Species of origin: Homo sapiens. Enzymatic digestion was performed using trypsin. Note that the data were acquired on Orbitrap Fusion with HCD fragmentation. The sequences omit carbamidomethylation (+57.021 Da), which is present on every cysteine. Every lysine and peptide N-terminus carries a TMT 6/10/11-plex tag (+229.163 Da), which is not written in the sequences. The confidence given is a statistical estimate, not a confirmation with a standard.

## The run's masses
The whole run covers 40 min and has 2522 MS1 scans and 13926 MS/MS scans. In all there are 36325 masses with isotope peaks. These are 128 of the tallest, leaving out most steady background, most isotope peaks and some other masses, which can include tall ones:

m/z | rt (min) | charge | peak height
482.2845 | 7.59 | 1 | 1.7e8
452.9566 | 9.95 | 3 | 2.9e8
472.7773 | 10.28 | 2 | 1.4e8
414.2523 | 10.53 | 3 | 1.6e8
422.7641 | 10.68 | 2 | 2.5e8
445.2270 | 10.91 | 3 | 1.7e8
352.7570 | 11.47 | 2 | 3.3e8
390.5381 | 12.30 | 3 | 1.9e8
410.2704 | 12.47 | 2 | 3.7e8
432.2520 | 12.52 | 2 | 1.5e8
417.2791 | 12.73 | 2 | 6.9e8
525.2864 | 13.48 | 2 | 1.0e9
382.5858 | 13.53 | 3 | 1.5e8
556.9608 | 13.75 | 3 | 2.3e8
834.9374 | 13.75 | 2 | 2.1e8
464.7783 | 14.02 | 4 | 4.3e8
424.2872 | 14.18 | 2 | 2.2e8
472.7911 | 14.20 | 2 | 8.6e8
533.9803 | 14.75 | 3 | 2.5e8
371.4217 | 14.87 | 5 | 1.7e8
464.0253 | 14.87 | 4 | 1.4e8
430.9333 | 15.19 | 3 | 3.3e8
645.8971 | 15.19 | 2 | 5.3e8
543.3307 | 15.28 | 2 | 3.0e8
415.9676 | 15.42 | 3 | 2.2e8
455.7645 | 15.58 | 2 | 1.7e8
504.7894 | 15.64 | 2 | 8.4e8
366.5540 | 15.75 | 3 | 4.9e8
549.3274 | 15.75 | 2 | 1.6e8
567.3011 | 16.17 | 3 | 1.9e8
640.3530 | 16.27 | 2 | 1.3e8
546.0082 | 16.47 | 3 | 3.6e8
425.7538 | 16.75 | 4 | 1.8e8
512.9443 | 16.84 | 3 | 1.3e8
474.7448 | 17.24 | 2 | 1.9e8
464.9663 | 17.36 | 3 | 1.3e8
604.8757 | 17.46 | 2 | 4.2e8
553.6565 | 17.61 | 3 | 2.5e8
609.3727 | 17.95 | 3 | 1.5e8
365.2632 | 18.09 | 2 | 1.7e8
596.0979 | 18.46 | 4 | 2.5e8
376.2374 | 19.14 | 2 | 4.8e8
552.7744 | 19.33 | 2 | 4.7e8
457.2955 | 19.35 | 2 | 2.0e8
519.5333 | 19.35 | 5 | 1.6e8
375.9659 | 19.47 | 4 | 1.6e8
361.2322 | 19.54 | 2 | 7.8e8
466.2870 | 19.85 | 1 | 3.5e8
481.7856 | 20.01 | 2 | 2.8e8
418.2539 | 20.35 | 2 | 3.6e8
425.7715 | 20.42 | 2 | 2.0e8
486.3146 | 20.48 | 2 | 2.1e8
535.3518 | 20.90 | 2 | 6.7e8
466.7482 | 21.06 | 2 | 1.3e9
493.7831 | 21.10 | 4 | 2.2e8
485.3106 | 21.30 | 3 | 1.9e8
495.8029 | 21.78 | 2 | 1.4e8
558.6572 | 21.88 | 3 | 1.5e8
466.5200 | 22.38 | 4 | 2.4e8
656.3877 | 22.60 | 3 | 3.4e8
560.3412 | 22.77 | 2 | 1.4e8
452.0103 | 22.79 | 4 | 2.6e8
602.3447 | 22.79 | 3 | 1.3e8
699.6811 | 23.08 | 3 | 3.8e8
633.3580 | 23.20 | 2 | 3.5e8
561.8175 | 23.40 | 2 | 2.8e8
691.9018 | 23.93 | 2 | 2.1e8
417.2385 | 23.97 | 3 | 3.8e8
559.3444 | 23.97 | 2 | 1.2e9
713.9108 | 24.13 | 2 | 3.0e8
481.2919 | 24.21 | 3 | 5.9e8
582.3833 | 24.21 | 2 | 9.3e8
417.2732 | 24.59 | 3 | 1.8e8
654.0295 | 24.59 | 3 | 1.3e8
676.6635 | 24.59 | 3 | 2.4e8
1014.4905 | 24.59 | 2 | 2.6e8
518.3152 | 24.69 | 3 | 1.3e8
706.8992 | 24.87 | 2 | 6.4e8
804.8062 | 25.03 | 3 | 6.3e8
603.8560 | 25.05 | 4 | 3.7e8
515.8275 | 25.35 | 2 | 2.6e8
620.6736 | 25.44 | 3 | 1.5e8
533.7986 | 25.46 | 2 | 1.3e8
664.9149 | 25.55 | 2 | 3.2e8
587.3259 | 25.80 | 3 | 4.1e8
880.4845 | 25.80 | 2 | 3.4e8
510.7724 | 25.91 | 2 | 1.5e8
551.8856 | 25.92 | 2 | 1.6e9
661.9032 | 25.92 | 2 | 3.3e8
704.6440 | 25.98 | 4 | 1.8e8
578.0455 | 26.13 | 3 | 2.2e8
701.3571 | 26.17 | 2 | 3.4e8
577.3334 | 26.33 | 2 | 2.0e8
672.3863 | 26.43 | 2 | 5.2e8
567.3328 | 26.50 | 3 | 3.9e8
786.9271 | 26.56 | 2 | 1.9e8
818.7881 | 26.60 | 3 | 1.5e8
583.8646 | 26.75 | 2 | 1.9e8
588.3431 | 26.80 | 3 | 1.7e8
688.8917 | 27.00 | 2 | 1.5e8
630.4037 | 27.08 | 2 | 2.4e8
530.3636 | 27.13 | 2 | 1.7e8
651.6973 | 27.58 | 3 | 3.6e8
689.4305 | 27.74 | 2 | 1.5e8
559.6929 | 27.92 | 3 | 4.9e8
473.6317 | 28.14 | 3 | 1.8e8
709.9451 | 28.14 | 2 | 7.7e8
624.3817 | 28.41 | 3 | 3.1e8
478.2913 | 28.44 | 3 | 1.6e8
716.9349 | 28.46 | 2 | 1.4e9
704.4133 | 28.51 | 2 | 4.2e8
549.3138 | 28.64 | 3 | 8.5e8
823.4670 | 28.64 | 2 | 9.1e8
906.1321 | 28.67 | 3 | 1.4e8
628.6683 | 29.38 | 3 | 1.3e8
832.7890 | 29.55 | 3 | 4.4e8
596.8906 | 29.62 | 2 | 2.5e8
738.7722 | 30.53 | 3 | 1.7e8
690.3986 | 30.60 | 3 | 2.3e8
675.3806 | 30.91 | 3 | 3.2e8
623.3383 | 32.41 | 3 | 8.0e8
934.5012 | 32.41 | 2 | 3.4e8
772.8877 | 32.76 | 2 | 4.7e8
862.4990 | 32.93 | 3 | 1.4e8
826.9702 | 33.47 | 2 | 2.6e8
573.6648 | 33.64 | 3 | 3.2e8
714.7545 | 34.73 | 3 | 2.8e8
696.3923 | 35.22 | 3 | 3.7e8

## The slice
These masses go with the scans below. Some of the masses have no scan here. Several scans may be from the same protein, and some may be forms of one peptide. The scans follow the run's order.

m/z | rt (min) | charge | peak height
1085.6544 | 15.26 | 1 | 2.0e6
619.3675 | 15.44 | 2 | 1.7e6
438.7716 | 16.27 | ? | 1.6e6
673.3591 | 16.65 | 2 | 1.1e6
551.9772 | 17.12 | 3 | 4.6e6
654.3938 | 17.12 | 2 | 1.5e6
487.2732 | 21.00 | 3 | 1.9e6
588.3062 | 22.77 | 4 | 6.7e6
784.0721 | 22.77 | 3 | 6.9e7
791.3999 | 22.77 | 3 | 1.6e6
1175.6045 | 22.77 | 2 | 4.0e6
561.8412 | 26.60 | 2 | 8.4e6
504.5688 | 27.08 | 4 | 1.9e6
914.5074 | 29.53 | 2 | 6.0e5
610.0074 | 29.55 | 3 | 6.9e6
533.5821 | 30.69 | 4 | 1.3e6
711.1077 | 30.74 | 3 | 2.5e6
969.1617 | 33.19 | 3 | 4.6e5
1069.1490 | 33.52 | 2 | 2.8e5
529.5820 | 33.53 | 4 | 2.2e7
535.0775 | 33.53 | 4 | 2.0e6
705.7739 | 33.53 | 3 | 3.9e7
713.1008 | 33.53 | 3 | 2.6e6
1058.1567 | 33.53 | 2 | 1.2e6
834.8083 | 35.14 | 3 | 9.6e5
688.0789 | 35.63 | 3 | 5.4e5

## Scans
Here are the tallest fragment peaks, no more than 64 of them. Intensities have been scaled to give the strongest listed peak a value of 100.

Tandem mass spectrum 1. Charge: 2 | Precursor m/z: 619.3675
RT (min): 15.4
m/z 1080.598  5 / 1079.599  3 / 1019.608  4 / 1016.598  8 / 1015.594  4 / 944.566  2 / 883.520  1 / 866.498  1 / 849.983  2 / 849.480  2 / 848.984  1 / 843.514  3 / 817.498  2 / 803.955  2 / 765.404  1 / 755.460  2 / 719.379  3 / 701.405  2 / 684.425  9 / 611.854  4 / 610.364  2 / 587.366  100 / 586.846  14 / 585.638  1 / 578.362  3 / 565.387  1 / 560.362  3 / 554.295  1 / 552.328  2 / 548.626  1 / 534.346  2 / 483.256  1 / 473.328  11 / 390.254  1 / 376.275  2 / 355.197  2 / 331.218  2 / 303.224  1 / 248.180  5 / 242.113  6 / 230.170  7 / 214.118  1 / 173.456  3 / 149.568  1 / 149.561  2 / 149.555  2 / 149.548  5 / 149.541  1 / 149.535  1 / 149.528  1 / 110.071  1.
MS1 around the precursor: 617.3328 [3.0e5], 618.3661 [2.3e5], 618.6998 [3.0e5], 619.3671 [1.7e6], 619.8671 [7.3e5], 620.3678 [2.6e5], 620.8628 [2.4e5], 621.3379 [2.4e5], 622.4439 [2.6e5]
Best hit: TSM[+15.9949]LSPK (prob. 90%)
Peak assignments:
587.37	p-CH4SO++
473.33	y(2)+
230.17	whole tag
560.36	y(3)+
843.51	y(6)-CH4SO+
376.28	y(1)+
331.22	b(1)+
701.41	b(5)-CH4SO+
610.36	p-H2O++
303.22	a(1)+
765.40	b(5)+
390.25	a(2)+

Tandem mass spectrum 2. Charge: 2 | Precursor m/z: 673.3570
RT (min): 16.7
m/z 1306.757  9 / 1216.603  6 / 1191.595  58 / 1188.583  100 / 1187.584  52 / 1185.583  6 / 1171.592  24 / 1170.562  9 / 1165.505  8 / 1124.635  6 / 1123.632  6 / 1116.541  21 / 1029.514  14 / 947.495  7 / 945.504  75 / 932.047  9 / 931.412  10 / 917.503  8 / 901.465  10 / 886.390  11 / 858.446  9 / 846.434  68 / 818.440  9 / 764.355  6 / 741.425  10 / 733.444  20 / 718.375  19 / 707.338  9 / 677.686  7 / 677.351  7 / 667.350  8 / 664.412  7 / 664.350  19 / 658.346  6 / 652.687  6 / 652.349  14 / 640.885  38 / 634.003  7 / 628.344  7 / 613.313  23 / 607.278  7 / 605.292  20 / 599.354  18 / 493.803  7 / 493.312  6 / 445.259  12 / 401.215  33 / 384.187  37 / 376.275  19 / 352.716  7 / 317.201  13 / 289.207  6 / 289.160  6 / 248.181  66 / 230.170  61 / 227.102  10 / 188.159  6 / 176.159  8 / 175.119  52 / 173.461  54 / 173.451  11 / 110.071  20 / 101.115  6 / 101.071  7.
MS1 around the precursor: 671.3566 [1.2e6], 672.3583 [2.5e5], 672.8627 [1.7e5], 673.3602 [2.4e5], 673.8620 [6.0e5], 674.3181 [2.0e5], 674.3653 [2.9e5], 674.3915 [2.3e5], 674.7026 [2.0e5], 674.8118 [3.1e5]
Best hit: SQCLQVPER (prob. 99%)
Peak assignments:
945.50	b(6)+
846.43	b(5)+
230.17	whole tag
175.12	y(1)+
384.19	y(3)-NH3+
401.22	y(3)+
1171.59	b(8)+
605.29	b(3)+
718.38	b(4)+
664.35	p-H2O++
1029.51	y(8)+
317.20	b(1)+
445.26	b(2)+
901.47	y(7)+
741.43	y(6)+
818.44	a(5)+
917.50	a(6)+
628.34	y(5)+
101.07	imm Q
289.21	a(1)+

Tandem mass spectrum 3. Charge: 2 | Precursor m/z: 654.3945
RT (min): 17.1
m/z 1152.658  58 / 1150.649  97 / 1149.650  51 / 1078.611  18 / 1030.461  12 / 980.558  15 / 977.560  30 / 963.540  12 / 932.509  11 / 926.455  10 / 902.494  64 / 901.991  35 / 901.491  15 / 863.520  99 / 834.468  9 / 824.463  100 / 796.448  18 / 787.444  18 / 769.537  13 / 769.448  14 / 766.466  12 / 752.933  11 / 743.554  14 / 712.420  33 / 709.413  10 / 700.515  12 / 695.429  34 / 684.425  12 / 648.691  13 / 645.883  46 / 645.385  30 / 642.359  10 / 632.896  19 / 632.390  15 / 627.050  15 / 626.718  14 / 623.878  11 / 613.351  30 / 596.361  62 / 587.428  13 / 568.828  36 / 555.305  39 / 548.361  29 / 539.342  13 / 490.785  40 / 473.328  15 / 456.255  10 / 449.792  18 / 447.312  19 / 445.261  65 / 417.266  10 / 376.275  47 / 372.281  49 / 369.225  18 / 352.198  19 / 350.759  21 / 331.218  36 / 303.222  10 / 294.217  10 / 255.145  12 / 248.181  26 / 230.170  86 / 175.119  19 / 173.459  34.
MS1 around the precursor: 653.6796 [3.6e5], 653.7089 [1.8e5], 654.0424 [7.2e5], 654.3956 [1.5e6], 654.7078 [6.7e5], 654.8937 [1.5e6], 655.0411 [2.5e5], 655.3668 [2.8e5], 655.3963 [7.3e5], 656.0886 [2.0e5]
Best hit: TNPAVGYK (prob. 90%)
Peak assignments:
863.52	y(6)+
230.17	whole tag
445.26	b(2)+
596.36	y(3)+
376.28	y(1)+
645.88	p-NH3++
331.22	b(1)+
695.43	y(4)+
712.42	b(5)+
977.56	y(7)+
645.39	p-H2O++
613.35	b(4)+
769.45	b(6)+
539.34	y(2)+
766.47	y(5)+
684.43	a(5)+
932.51	b(7)+
303.22	a(1)+
417.27	a(2)+

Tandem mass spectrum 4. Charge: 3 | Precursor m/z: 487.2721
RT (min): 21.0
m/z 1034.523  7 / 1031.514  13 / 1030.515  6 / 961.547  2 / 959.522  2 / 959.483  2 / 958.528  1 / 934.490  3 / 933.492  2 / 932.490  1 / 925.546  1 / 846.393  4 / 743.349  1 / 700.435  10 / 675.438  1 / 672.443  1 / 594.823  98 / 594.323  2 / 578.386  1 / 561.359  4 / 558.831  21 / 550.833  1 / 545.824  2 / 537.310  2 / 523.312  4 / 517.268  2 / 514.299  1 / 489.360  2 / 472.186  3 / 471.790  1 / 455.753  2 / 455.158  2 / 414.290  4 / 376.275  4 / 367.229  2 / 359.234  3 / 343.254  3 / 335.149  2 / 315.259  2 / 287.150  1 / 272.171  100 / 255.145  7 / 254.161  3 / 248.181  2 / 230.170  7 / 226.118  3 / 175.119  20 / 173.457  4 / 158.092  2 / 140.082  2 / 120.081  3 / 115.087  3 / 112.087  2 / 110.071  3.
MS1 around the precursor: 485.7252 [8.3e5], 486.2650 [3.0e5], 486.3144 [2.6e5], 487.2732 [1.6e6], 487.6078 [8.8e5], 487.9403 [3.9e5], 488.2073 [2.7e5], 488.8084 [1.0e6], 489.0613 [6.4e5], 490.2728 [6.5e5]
Best hit: LAFRPQMDPR (prob. 99%)
Peak assignments:
272.17	y(2)+
594.82	b(8)++
175.12	y(1)+
700.44	b(4)-NH3+
230.17	whole tag
255.15	y(2)-NH3+
414.29	b(2)+
561.36	b(3)+
343.25	b(1)+
472.19	internal-PQMD
226.12	internal-PQ
359.23	b(4)++
120.08	imm F
254.16	y(2)-H2O+
537.31	b(7)++
158.09	y(1)-NH3+
112.09	imm R-NH3
315.26	a(1)+
925.55	b(6)-NH3+
471.79	b(6)++
743.35	y(6)+

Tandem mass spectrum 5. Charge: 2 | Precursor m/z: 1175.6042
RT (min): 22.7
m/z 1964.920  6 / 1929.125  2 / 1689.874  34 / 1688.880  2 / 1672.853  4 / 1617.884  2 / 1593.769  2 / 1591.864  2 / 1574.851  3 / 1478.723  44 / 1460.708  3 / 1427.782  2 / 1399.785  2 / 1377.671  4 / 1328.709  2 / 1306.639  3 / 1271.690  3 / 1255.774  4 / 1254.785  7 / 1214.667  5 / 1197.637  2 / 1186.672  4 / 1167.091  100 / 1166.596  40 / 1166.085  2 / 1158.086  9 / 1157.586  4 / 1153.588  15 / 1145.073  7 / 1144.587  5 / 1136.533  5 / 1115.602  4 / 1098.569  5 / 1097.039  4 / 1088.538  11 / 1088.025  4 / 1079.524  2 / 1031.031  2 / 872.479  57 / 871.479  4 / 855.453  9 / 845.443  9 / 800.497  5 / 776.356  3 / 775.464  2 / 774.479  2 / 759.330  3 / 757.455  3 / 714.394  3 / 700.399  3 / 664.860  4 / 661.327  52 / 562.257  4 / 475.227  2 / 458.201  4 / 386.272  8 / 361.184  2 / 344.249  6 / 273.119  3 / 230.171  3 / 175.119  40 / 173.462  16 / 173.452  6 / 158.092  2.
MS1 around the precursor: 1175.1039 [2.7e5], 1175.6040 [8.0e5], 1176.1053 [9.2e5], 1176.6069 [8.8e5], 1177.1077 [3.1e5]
Best hit: RGTGGVDTAAVGGVFDVSNADR (prob. 99%)
Peak assignments:
1167.09	p-NH3++
872.48	b(7)+
661.33	y(6)+
1478.72	y(15)+
1166.60	p-H2O++
175.12	y(1)+
1689.87	b(16)+
1088.54	b(21)++
855.45	b(7)-NH3+
845.44	b(16)++
386.27	b(1)+
1964.92	y(21)+
1136.53	y(11)+
1098.57	b(10)-NH3+
1214.67	b(11)+
562.26	y(5)+
1377.67	y(14)+
1186.67	a(11)+
1672.85	b(16)-NH3+
458.20	y(4)-NH3+
1115.60	b(10)+
664.86	b(13)++
273.12	y(2)-NH3+
776.36	y(7)+
1574.85	b(15)+
1460.71	y(15)-H2O+
230.17	whole tag
759.33	y(7)-NH3+
714.39	b(14)++
1306.64	y(13)+
1271.69	b(12)+
757.46	b(6)+
1328.71	b(13)+
1399.79	a(14)+
361.18	y(3)+
1197.64	b(11)-NH3+
1427.78	b(14)+
1031.03	b(20)++
158.09	y(1)-NH3+
475.23	y(4)+

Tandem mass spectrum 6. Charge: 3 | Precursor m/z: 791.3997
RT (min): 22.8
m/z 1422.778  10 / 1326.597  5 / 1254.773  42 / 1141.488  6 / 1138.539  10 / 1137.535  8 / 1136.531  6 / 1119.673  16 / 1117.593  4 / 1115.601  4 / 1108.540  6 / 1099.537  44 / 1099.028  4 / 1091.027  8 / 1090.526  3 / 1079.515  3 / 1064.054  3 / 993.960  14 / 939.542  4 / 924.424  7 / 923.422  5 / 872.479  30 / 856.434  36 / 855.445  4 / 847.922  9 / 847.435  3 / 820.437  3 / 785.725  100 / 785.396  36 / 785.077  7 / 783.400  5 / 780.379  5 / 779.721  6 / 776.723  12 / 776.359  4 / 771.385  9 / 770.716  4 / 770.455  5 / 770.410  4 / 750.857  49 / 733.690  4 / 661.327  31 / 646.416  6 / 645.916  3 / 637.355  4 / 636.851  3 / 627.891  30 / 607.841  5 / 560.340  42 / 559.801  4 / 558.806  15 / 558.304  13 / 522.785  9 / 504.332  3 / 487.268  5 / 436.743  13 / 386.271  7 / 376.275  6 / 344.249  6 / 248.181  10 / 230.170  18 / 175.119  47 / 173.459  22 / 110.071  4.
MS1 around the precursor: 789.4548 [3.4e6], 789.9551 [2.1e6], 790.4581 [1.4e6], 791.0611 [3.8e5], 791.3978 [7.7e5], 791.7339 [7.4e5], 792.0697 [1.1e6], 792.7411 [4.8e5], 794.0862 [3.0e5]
Best hit: unknown

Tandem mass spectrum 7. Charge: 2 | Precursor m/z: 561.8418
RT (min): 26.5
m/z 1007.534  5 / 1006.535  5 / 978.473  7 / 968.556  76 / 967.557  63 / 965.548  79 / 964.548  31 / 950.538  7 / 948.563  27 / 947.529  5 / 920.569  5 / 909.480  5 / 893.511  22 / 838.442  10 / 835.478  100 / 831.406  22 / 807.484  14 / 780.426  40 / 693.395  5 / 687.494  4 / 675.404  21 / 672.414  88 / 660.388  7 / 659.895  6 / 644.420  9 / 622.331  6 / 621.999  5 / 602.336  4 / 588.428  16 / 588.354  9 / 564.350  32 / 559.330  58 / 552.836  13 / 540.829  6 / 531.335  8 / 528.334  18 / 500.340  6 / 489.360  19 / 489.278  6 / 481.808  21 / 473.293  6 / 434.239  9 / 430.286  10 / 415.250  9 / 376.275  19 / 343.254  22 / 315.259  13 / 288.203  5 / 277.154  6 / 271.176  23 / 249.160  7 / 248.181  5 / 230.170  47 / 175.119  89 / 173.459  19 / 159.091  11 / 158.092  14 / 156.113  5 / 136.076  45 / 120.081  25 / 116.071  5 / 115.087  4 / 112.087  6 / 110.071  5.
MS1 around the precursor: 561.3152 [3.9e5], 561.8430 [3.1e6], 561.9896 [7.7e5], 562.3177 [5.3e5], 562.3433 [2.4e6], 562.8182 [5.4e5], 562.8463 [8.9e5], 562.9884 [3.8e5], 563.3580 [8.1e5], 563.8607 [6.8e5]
Best hit: LSELYLR (prob. 99%)
Peak assignments:
835.48	b(5)+
175.12	y(1)+
672.41	b(4)+
559.33	b(3)+
230.17	whole tag
136.08	imm Y
780.43	y(6)+
564.35	y(4)+
948.56	b(6)+
271.18	y(2)-NH3+
343.25	b(1)+
807.48	a(5)+
158.09	y(1)-NH3+
315.26	a(1)+
552.84	p-H2O++
430.29	b(2)+
644.42	a(4)+
434.24	y(3)-NH3+
531.34	a(3)+
249.16	internal-LY-CO
277.15	internal-LY
112.09	imm R-NH3
693.40	y(5)+
288.20	y(2)+
920.57	a(6)+

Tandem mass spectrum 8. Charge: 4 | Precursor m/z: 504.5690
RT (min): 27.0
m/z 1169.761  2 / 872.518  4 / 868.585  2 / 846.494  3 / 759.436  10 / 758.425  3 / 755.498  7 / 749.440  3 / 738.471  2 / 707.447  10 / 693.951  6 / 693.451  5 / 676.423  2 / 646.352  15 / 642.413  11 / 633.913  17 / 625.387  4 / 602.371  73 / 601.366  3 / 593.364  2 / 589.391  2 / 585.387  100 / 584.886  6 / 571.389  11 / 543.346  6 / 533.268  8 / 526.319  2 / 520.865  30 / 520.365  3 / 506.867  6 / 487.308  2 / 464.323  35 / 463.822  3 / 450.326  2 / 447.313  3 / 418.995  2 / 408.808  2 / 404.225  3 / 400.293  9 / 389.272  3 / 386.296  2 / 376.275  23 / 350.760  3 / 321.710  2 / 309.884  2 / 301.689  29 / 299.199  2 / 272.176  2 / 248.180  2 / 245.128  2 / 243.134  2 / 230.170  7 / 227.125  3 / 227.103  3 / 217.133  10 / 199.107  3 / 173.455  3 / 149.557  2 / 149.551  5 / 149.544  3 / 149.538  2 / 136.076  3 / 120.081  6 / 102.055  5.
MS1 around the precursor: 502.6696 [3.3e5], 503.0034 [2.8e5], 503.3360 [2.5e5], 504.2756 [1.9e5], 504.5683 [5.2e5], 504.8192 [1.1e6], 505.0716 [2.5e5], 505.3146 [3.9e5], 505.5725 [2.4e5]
Best hit: LKVQLEPFPEK (prob. 99%)
Peak assignments:
585.39	b(6)++
602.37	y(3)+
464.32	b(4)++
520.87	b(5)++
301.69	y(3)++
376.28	y(1)+
633.91	b(7)++
707.45	b(8)++
217.13	internal-PF-CO
400.29	b(3)++
230.17	whole tag
120.08	imm F
102.06	imm E
350.76	b(2)++
846.49	y(5)+
227.10	internal-EP
749.44	y(4)+
199.11	internal-EP-CO
487.31	y(2)-H2O+
243.13	internal-LE
245.13	internal-PF
1169.76	b(6)+

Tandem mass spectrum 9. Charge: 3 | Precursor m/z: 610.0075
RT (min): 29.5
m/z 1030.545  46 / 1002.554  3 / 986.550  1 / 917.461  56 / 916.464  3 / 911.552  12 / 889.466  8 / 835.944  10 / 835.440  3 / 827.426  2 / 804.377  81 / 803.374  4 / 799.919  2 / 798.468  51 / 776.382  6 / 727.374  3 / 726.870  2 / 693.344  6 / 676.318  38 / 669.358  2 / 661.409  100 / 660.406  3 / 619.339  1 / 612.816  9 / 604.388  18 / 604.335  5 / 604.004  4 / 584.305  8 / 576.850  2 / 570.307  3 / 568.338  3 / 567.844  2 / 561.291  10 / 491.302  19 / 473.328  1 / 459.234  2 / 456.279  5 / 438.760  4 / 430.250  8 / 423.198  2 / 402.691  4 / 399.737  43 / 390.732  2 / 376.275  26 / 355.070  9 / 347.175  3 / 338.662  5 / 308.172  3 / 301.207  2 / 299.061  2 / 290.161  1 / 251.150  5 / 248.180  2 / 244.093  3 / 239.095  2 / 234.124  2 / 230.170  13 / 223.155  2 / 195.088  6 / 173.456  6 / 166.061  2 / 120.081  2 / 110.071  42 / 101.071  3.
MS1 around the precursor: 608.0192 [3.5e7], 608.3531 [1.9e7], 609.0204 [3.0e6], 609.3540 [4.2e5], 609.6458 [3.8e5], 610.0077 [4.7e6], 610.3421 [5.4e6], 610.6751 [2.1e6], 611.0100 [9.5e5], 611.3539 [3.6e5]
Best hit: AEMDQILHGLDK (prob. 99%)
Peak assignments:
661.41	y(4)+
804.38	b(5)+
917.46	b(6)+
798.47	y(5)+
1030.55	b(7)+
399.74	y(5)++
110.07	imm H
676.32	b(4)+
376.28	y(1)+
491.30	y(2)+
604.39	y(3)+
230.17	whole tag
911.55	y(6)+
561.29	b(3)+
612.82	b(9)++
889.47	a(6)+
430.25	b(2)+
584.31	b(8)++
776.38	a(5)+
195.09	internal-HG
251.15	internal-LH
456.28	y(6)++
604.34	p-NH3+++
604.00	p-H2O+++
308.17	internal-LHG
727.37	b(11)++ isotope
1002.55	a(7)+
568.34	y(8)-NH3++
244.09	internal-DQ
101.07	imm Q
223.16	internal-LH-CO
726.87	b(11)++
301.21	b(1)+
390.73	y(5)-H2O++
669.36	b(10)++
423.20	internal-HGLD
576.85	y(8)++
567.84	y(8)-H2O++

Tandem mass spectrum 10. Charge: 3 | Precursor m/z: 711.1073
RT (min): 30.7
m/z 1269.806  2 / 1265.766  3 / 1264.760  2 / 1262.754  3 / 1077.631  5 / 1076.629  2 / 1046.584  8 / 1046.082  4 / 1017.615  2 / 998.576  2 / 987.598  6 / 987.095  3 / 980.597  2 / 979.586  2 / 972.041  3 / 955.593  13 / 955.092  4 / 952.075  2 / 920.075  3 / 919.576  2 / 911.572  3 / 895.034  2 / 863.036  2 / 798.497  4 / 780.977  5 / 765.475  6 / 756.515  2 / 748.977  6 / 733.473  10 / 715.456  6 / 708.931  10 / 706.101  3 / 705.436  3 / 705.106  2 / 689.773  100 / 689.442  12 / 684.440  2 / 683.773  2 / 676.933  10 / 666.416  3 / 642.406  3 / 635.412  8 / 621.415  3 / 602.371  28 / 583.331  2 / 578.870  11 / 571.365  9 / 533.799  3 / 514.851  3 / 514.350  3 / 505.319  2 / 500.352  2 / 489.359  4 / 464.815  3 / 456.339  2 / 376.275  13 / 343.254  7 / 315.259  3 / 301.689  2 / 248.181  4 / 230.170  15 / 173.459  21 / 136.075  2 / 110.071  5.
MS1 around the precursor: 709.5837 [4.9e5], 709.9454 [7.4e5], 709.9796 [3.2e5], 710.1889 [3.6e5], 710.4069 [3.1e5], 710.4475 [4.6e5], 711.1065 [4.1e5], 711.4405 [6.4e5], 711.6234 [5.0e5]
Best hit: LLDKVELM[+15.9949]LPEK (prob. 99%)
Peak assignments:
689.77	p-CH4SO+++
602.37	y(3)+
230.17	whole tag
376.28	y(1)+
578.87	b(6)++
708.93	b(8)++
571.37	b(3)+
635.41	b(7)++
343.25	b(1)+
748.98	y(9)-CH4SO++
715.46	y(4)+
765.48	b(9)++
780.98	y(9)++
798.50	y(5)-CH4SO+
911.57	y(6)-CH4SO+
705.44	p-NH3+++
514.85	b(5)++ isotope
514.35	b(5)++
315.26	a(1)+
464.82	b(4)++
505.32	y(2)+
863.04	y(11)-CH4SO++
705.11	p-H2O+++
301.69	y(3)++
456.34	b(2)+
895.03	y(11)++

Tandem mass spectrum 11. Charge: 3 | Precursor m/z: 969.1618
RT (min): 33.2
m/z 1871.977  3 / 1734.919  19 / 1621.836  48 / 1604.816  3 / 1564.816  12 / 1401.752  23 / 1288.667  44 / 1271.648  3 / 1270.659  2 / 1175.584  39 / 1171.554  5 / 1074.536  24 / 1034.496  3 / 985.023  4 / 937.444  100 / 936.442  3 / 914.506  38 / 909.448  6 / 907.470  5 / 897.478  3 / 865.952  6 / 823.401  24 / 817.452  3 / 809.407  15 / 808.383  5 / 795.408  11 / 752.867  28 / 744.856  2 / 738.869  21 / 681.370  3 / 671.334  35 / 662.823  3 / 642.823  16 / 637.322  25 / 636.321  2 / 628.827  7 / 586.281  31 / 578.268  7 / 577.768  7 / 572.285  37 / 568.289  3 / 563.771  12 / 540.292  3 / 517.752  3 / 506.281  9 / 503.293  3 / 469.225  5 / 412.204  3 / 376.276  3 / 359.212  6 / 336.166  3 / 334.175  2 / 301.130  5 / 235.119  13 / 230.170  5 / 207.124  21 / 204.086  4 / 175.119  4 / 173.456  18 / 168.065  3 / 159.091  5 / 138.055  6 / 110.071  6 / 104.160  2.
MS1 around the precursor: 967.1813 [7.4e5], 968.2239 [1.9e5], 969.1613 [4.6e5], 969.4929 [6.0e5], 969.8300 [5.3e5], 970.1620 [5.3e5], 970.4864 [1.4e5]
Best hit: EFMWNPHLGYILTCPSNLGTGLR (prob. 99%)
Peak assignments:
937.44	b(5)+
1621.84	y(15)+
1288.67	y(12)+
1175.58	y(11)+
914.51	y(9)+
671.33	b(9)++
586.28	b(7)++
752.87	b(10)++
637.32	b(3)+
823.40	b(4)+
1074.54	y(10)+
1401.75	y(13)+
207.12	internal-PH-CO
1734.92	y(16)+
642.82	b(8)++
809.41	b(11)++
235.12	internal-PH
1564.82	y(14)+
795.41	a(4)+
506.28	b(2)+
578.27	b(7)-NH3++ isotope
577.77	b(7)-NH3++
909.45	a(5)+
865.95	b(12)++
359.21	b(1)+
110.07	imm H
1171.55	b(7)+
159.09	imm W
301.13	internal-WN
907.47	b(13)-H2O++
230.17	whole tag
985.02	y(18)++
175.12	y(1)+
897.48	y(9)-NH3+
503.29	y(5)+
1034.50	b(6)+
568.29	internal-PHLGY
1271.65	y(12)-NH3+
817.45	y(8)+
1871.98	y(17)+
1604.82	y(15)-NH3+
662.82	b(9)-NH3++
681.37	internal-PHLGYI
636.32	y(12)-NH3++
334.18	internal-LGY
1270.66	y(12)-H2O+

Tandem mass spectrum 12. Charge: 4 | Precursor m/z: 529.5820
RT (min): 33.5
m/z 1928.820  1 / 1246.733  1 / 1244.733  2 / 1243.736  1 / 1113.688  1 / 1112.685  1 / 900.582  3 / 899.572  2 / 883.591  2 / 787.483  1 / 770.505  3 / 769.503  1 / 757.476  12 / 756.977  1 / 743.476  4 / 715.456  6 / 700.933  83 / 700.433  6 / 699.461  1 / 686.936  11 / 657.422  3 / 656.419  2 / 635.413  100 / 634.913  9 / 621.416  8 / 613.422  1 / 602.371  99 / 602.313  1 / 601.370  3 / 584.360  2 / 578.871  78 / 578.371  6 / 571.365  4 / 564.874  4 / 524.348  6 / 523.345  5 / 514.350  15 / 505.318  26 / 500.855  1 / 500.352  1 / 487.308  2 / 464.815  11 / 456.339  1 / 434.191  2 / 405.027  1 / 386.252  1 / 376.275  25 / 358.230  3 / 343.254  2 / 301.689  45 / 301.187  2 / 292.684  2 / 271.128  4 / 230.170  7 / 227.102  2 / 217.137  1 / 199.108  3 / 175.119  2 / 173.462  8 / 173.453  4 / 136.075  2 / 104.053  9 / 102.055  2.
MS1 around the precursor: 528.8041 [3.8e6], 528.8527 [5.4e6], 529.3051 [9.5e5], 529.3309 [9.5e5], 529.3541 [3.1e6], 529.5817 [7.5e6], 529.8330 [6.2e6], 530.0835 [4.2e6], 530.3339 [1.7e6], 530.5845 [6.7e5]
Relative to scan 10, the neutral mass is about 16.00 Da lighter. Shared peaks include scan 10's b(5)++, b(6)++, b(7)++, y(1)+, y(2)+, y(3)+, y(3)++ and y(4)+. Shifted by that mass, divided by the ion's charge: scan 10's b(8)++ to 700.93, b(9)++ to 757.48.
Best hit: LLDKVELMLPEK (prob. 99%)
Peak assignments:
635.41	b(7)++
602.37	y(3)+
700.93	b(8)++
578.87	b(6)++
301.69	y(3)++
505.32	y(2)+
376.28	y(1)+
514.35	b(5)++
757.48	b(9)++
464.82	b(4)++
104.05	imm M
230.17	whole tag
715.46	y(4)+
571.37	b(3)+
199.11	internal-PE-CO
358.23	y(4)++
487.31	y(2)-H2O+
343.25	b(1)+
584.36	y(3)-H2O+
227.10	internal-PE
102.06	imm E
292.68	y(3)-H2O++
699.46	internal-KVEL
456.34	b(2)+

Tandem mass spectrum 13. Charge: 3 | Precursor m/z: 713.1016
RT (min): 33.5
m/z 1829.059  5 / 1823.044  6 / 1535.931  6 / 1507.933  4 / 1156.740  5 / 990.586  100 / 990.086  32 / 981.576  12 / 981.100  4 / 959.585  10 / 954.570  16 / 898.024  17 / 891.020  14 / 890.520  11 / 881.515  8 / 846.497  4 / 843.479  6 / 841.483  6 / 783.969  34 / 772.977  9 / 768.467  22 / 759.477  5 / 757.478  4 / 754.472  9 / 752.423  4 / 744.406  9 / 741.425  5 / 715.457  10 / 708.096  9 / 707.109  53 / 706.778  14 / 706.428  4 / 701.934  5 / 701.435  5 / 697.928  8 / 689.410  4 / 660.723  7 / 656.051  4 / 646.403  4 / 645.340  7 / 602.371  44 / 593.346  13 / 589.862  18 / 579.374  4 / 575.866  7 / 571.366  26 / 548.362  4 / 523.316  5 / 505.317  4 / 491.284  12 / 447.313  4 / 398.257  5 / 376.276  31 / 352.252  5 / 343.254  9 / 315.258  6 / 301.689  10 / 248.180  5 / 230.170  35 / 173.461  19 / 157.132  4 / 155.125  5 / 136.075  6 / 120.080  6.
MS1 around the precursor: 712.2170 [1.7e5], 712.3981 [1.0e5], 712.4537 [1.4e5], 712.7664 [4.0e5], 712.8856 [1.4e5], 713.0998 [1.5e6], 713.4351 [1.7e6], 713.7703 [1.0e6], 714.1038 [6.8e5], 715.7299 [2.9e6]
Against scan 12, this peptide measures about 21.98 Da heavier. Shared peaks include scan 12's b(1)+, b(3)+, y(1)+, y(2)+, y(3)+, y(3)++ and y(4)+. Moved by the same mass, divided by the ion's charge: scan 12's b(6)++ to 589.86, b(7)++ to 646.40, b(9)++ to 768.47.
Best hit: LLDKVELMLPEK + a sodium ion in place of a proton (+21.982 Da) (site open) (prob. 90%)
Peak assignments:
602.37	y(3)+
230.17	whole tag
783.97	y(9)++
376.28	y(1)+
571.37	b(3)+
768.47	b(9)++
589.86	b(6)++
898.02	y(11)++
715.46	y(4)+
301.69	y(3)++
959.59	y(6)+
343.25	b(1)+
881.52	b(11)++
315.26	a(1)+
1535.93	b(9)+
841.48	y(10)++
646.40	b(7)++
505.32	y(2)+
846.50	y(5)+
1507.93	a(9)+

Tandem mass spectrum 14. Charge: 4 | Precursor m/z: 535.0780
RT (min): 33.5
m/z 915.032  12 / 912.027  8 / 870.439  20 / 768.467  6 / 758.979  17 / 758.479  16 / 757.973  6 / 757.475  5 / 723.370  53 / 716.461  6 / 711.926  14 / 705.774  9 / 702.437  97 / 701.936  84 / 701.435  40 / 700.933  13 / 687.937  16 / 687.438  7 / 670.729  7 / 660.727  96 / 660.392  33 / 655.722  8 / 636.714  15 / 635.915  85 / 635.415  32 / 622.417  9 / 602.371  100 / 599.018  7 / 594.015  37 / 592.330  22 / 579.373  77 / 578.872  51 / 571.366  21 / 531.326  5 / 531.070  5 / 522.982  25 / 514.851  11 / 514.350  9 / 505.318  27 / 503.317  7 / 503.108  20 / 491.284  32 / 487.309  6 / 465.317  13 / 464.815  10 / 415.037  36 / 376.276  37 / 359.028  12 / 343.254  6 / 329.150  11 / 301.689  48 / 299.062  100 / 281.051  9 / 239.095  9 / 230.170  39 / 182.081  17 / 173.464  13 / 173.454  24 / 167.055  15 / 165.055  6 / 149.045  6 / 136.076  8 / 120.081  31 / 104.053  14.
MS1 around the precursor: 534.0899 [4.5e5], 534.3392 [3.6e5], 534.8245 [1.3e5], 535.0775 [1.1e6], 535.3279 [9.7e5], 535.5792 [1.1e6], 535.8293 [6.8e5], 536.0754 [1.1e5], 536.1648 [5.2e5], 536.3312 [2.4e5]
Same neutral mass and time as scan 13, whose b(3)+, b(9)++, y(2)+, y(3)+ and y(3)++ recur. So it is probably the same peptide, although on its own this scan gives no match.
Best hit: no peptide assigned

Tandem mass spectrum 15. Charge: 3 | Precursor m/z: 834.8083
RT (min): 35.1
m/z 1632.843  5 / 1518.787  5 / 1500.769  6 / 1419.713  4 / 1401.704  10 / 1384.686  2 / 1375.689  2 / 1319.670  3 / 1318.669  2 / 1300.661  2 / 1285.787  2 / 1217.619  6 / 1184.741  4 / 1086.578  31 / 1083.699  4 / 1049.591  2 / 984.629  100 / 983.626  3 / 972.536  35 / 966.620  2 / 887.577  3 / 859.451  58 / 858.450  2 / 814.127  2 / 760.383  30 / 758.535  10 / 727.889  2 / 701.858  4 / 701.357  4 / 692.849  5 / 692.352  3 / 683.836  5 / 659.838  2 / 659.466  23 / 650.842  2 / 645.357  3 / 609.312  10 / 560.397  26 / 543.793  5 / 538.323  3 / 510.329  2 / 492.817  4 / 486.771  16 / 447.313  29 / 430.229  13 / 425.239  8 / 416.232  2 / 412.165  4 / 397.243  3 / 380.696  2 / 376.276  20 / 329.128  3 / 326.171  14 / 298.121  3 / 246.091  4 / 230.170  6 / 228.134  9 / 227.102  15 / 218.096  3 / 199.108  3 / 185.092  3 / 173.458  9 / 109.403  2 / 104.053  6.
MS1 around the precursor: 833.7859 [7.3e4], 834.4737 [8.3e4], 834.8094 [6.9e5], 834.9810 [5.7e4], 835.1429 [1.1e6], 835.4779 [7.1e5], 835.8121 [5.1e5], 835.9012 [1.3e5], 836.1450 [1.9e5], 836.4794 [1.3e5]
Best hit: TWGADVINMTTVPEVVLAK (prob. 99%)
Peak assignments:
984.63	y(7)+
859.45	b(6)+
972.54	b(7)+
1086.58	b(8)+
760.38	b(5)+
447.31	y(2)+
560.40	y(3)+
659.47	y(4)+
376.28	y(1)+
227.10	internal-PE
326.17	internal-VPE
1401.70	b(11)-H2O+
758.54	y(5)+
228.13	internal-IN
425.24	internal-VPEV
1217.62	b(9)+
104.05	imm M
1500.77	b(12)-H2O+
230.17	whole tag
1518.79	b(12)+
246.09	internal-NM
492.82	y(7)++
1083.70	y(8)+
1184.74	y(9)+
1419.71	b(11)+
887.58	y(6)+
199.11	internal-PE-CO
645.36	b(4)+
538.32	internal-PEVVL
1319.67	b(10)+ isotope
218.10	internal-NM-CO
1318.67	b(10)+
1285.79	y(10)+
966.62	y(7)-H2O+
1300.66	b(10)-H2O+

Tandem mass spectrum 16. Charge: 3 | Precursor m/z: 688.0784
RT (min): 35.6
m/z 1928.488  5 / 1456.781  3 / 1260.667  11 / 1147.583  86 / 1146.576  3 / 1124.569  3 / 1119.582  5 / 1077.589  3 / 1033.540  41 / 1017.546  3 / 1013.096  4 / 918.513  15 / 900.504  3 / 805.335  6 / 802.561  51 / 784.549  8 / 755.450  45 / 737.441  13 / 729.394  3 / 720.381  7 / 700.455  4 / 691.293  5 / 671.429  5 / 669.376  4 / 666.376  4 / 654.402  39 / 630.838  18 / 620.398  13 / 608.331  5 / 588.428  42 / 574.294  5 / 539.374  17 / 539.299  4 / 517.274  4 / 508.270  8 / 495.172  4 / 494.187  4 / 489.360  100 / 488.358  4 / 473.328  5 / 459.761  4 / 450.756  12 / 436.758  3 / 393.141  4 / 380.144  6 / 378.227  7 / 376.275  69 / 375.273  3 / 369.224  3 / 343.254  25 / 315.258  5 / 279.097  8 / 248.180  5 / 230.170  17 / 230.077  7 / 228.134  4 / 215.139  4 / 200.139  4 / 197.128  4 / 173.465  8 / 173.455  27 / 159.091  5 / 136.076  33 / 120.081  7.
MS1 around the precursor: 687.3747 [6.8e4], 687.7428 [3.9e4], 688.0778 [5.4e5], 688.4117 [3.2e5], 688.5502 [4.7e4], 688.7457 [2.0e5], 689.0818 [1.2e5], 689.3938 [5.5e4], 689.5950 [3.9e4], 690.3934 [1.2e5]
Best hit: IPVDTYN[+0.9840]NILTVLK (prob. 99%)
Peak assignments:
489.36	y(2)+
1147.58	b(8)+
376.28	y(1)+
802.56	y(5)+
755.45	b(5)+
588.43	y(3)+
1033.54	b(7)+
654.40	b(4)+
136.08	imm Y
343.25	b(1)+
230.17	whole tag
539.37	b(3)+
918.51	b(6)+
737.44	b(5)-H2O+
1260.67	b(9)+
784.55	y(5)-H2O+
279.10	internal-YN[+0.9840]
230.08	internal-N[+0.9840]N
380.14	internal-DTY
315.26	a(1)+
691.29	internal-PVDTYN[+0.9840]
1119.58	a(8)+
200.14	internal-NI-CO
494.19	internal-TYN[+0.9840]N
393.14	internal-YN[+0.9840]N
228.13	internal-NI
495.17	internal-DTYN[+0.9840]
197.13	internal-PV
215.14	internal-LT
1456.78	b(11)-H2O+
900.50	b(6)-H2O+

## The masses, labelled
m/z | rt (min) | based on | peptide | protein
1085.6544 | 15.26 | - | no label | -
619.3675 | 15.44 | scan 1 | TSM[+15.9949]LSPK | VPS35
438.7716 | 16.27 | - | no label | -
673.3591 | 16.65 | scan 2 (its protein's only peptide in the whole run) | SQCLQVPER | PDCD2L (rests on one peptide)
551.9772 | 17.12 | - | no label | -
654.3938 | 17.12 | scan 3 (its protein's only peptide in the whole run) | TNPAVGYK | TTC21B (rests on one peptide)
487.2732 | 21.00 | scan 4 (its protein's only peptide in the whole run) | LAFRPQMDPR | SELENOO (rests on one peptide)
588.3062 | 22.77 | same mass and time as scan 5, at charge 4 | RGTGGVDTAAVGGVFDVSNADR | CKB
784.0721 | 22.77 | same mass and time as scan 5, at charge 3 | RGTGGVDTAAVGGVFDVSNADR | CKB
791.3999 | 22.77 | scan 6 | no label | -
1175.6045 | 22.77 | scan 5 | RGTGGVDTAAVGGVFDVSNADR | CKB
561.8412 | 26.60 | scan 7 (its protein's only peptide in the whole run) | LSELYLR | CFAP410 (rests on one peptide)
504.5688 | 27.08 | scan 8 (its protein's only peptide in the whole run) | LKVQLEPFPEK | DGUOK (rests on one peptide)
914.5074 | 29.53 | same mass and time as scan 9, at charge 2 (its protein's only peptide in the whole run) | AEMDQILHGLDK | ASL (rests on one peptide)
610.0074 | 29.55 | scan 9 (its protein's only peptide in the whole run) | AEMDQILHGLDK | ASL (rests on one peptide)
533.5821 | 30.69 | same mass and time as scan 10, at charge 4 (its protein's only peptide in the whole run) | LLDKVELM[+15.9949]LPEK | MPC2 (rests on one peptide)
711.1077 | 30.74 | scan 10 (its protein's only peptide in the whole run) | LLDKVELM[+15.9949]LPEK | MPC2 (rests on one peptide)
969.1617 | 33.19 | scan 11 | EFMWNPHLGYILTCPSNLGTGLR | CKB
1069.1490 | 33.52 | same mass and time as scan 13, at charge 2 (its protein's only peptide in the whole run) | LLDKVELMLPEK + a sodium ion in place of a proton (+21.982 Da) (site open) | MPC2 (rests on one peptide)
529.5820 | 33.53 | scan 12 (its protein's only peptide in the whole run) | LLDKVELMLPEK | MPC2 (rests on one peptide)
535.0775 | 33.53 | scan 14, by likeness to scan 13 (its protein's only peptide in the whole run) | LLDKVELMLPEK plus a sodium ion in place of a proton (+21.982 Da), site not determined | MPC2 (rests on one peptide)
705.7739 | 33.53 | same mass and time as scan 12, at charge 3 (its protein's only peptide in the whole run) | LLDKVELMLPEK | MPC2 (rests on one peptide)
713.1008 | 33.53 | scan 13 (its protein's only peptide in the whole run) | LLDKVELMLPEK and a sodium ion in place of a proton (+21.982 Da), position not fixed by the fragments | MPC2 (rests on one peptide)
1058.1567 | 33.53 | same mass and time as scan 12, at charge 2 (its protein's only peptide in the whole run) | LLDKVELMLPEK | MPC2 (rests on one peptide)
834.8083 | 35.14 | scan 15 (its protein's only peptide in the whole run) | TWGADVINMTTVPEVVLAK | MTAP (rests on one peptide)
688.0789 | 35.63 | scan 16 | IPVDTYN[+0.9840]NILTVLK | VPS35

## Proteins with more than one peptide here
- Scans 1 and 16: 2 peptides of Vacuolar protein sorting-associated protein 35 (VPS35, Q96QK1). These scans cover residues 55-61 and 404-417 of its 796 residues.
- Scans 5 and 11: 2 peptides of Creatine kinase B-type (CKB, P12277). These scans cover residues 270-292 and 320-341 of its 381 residues.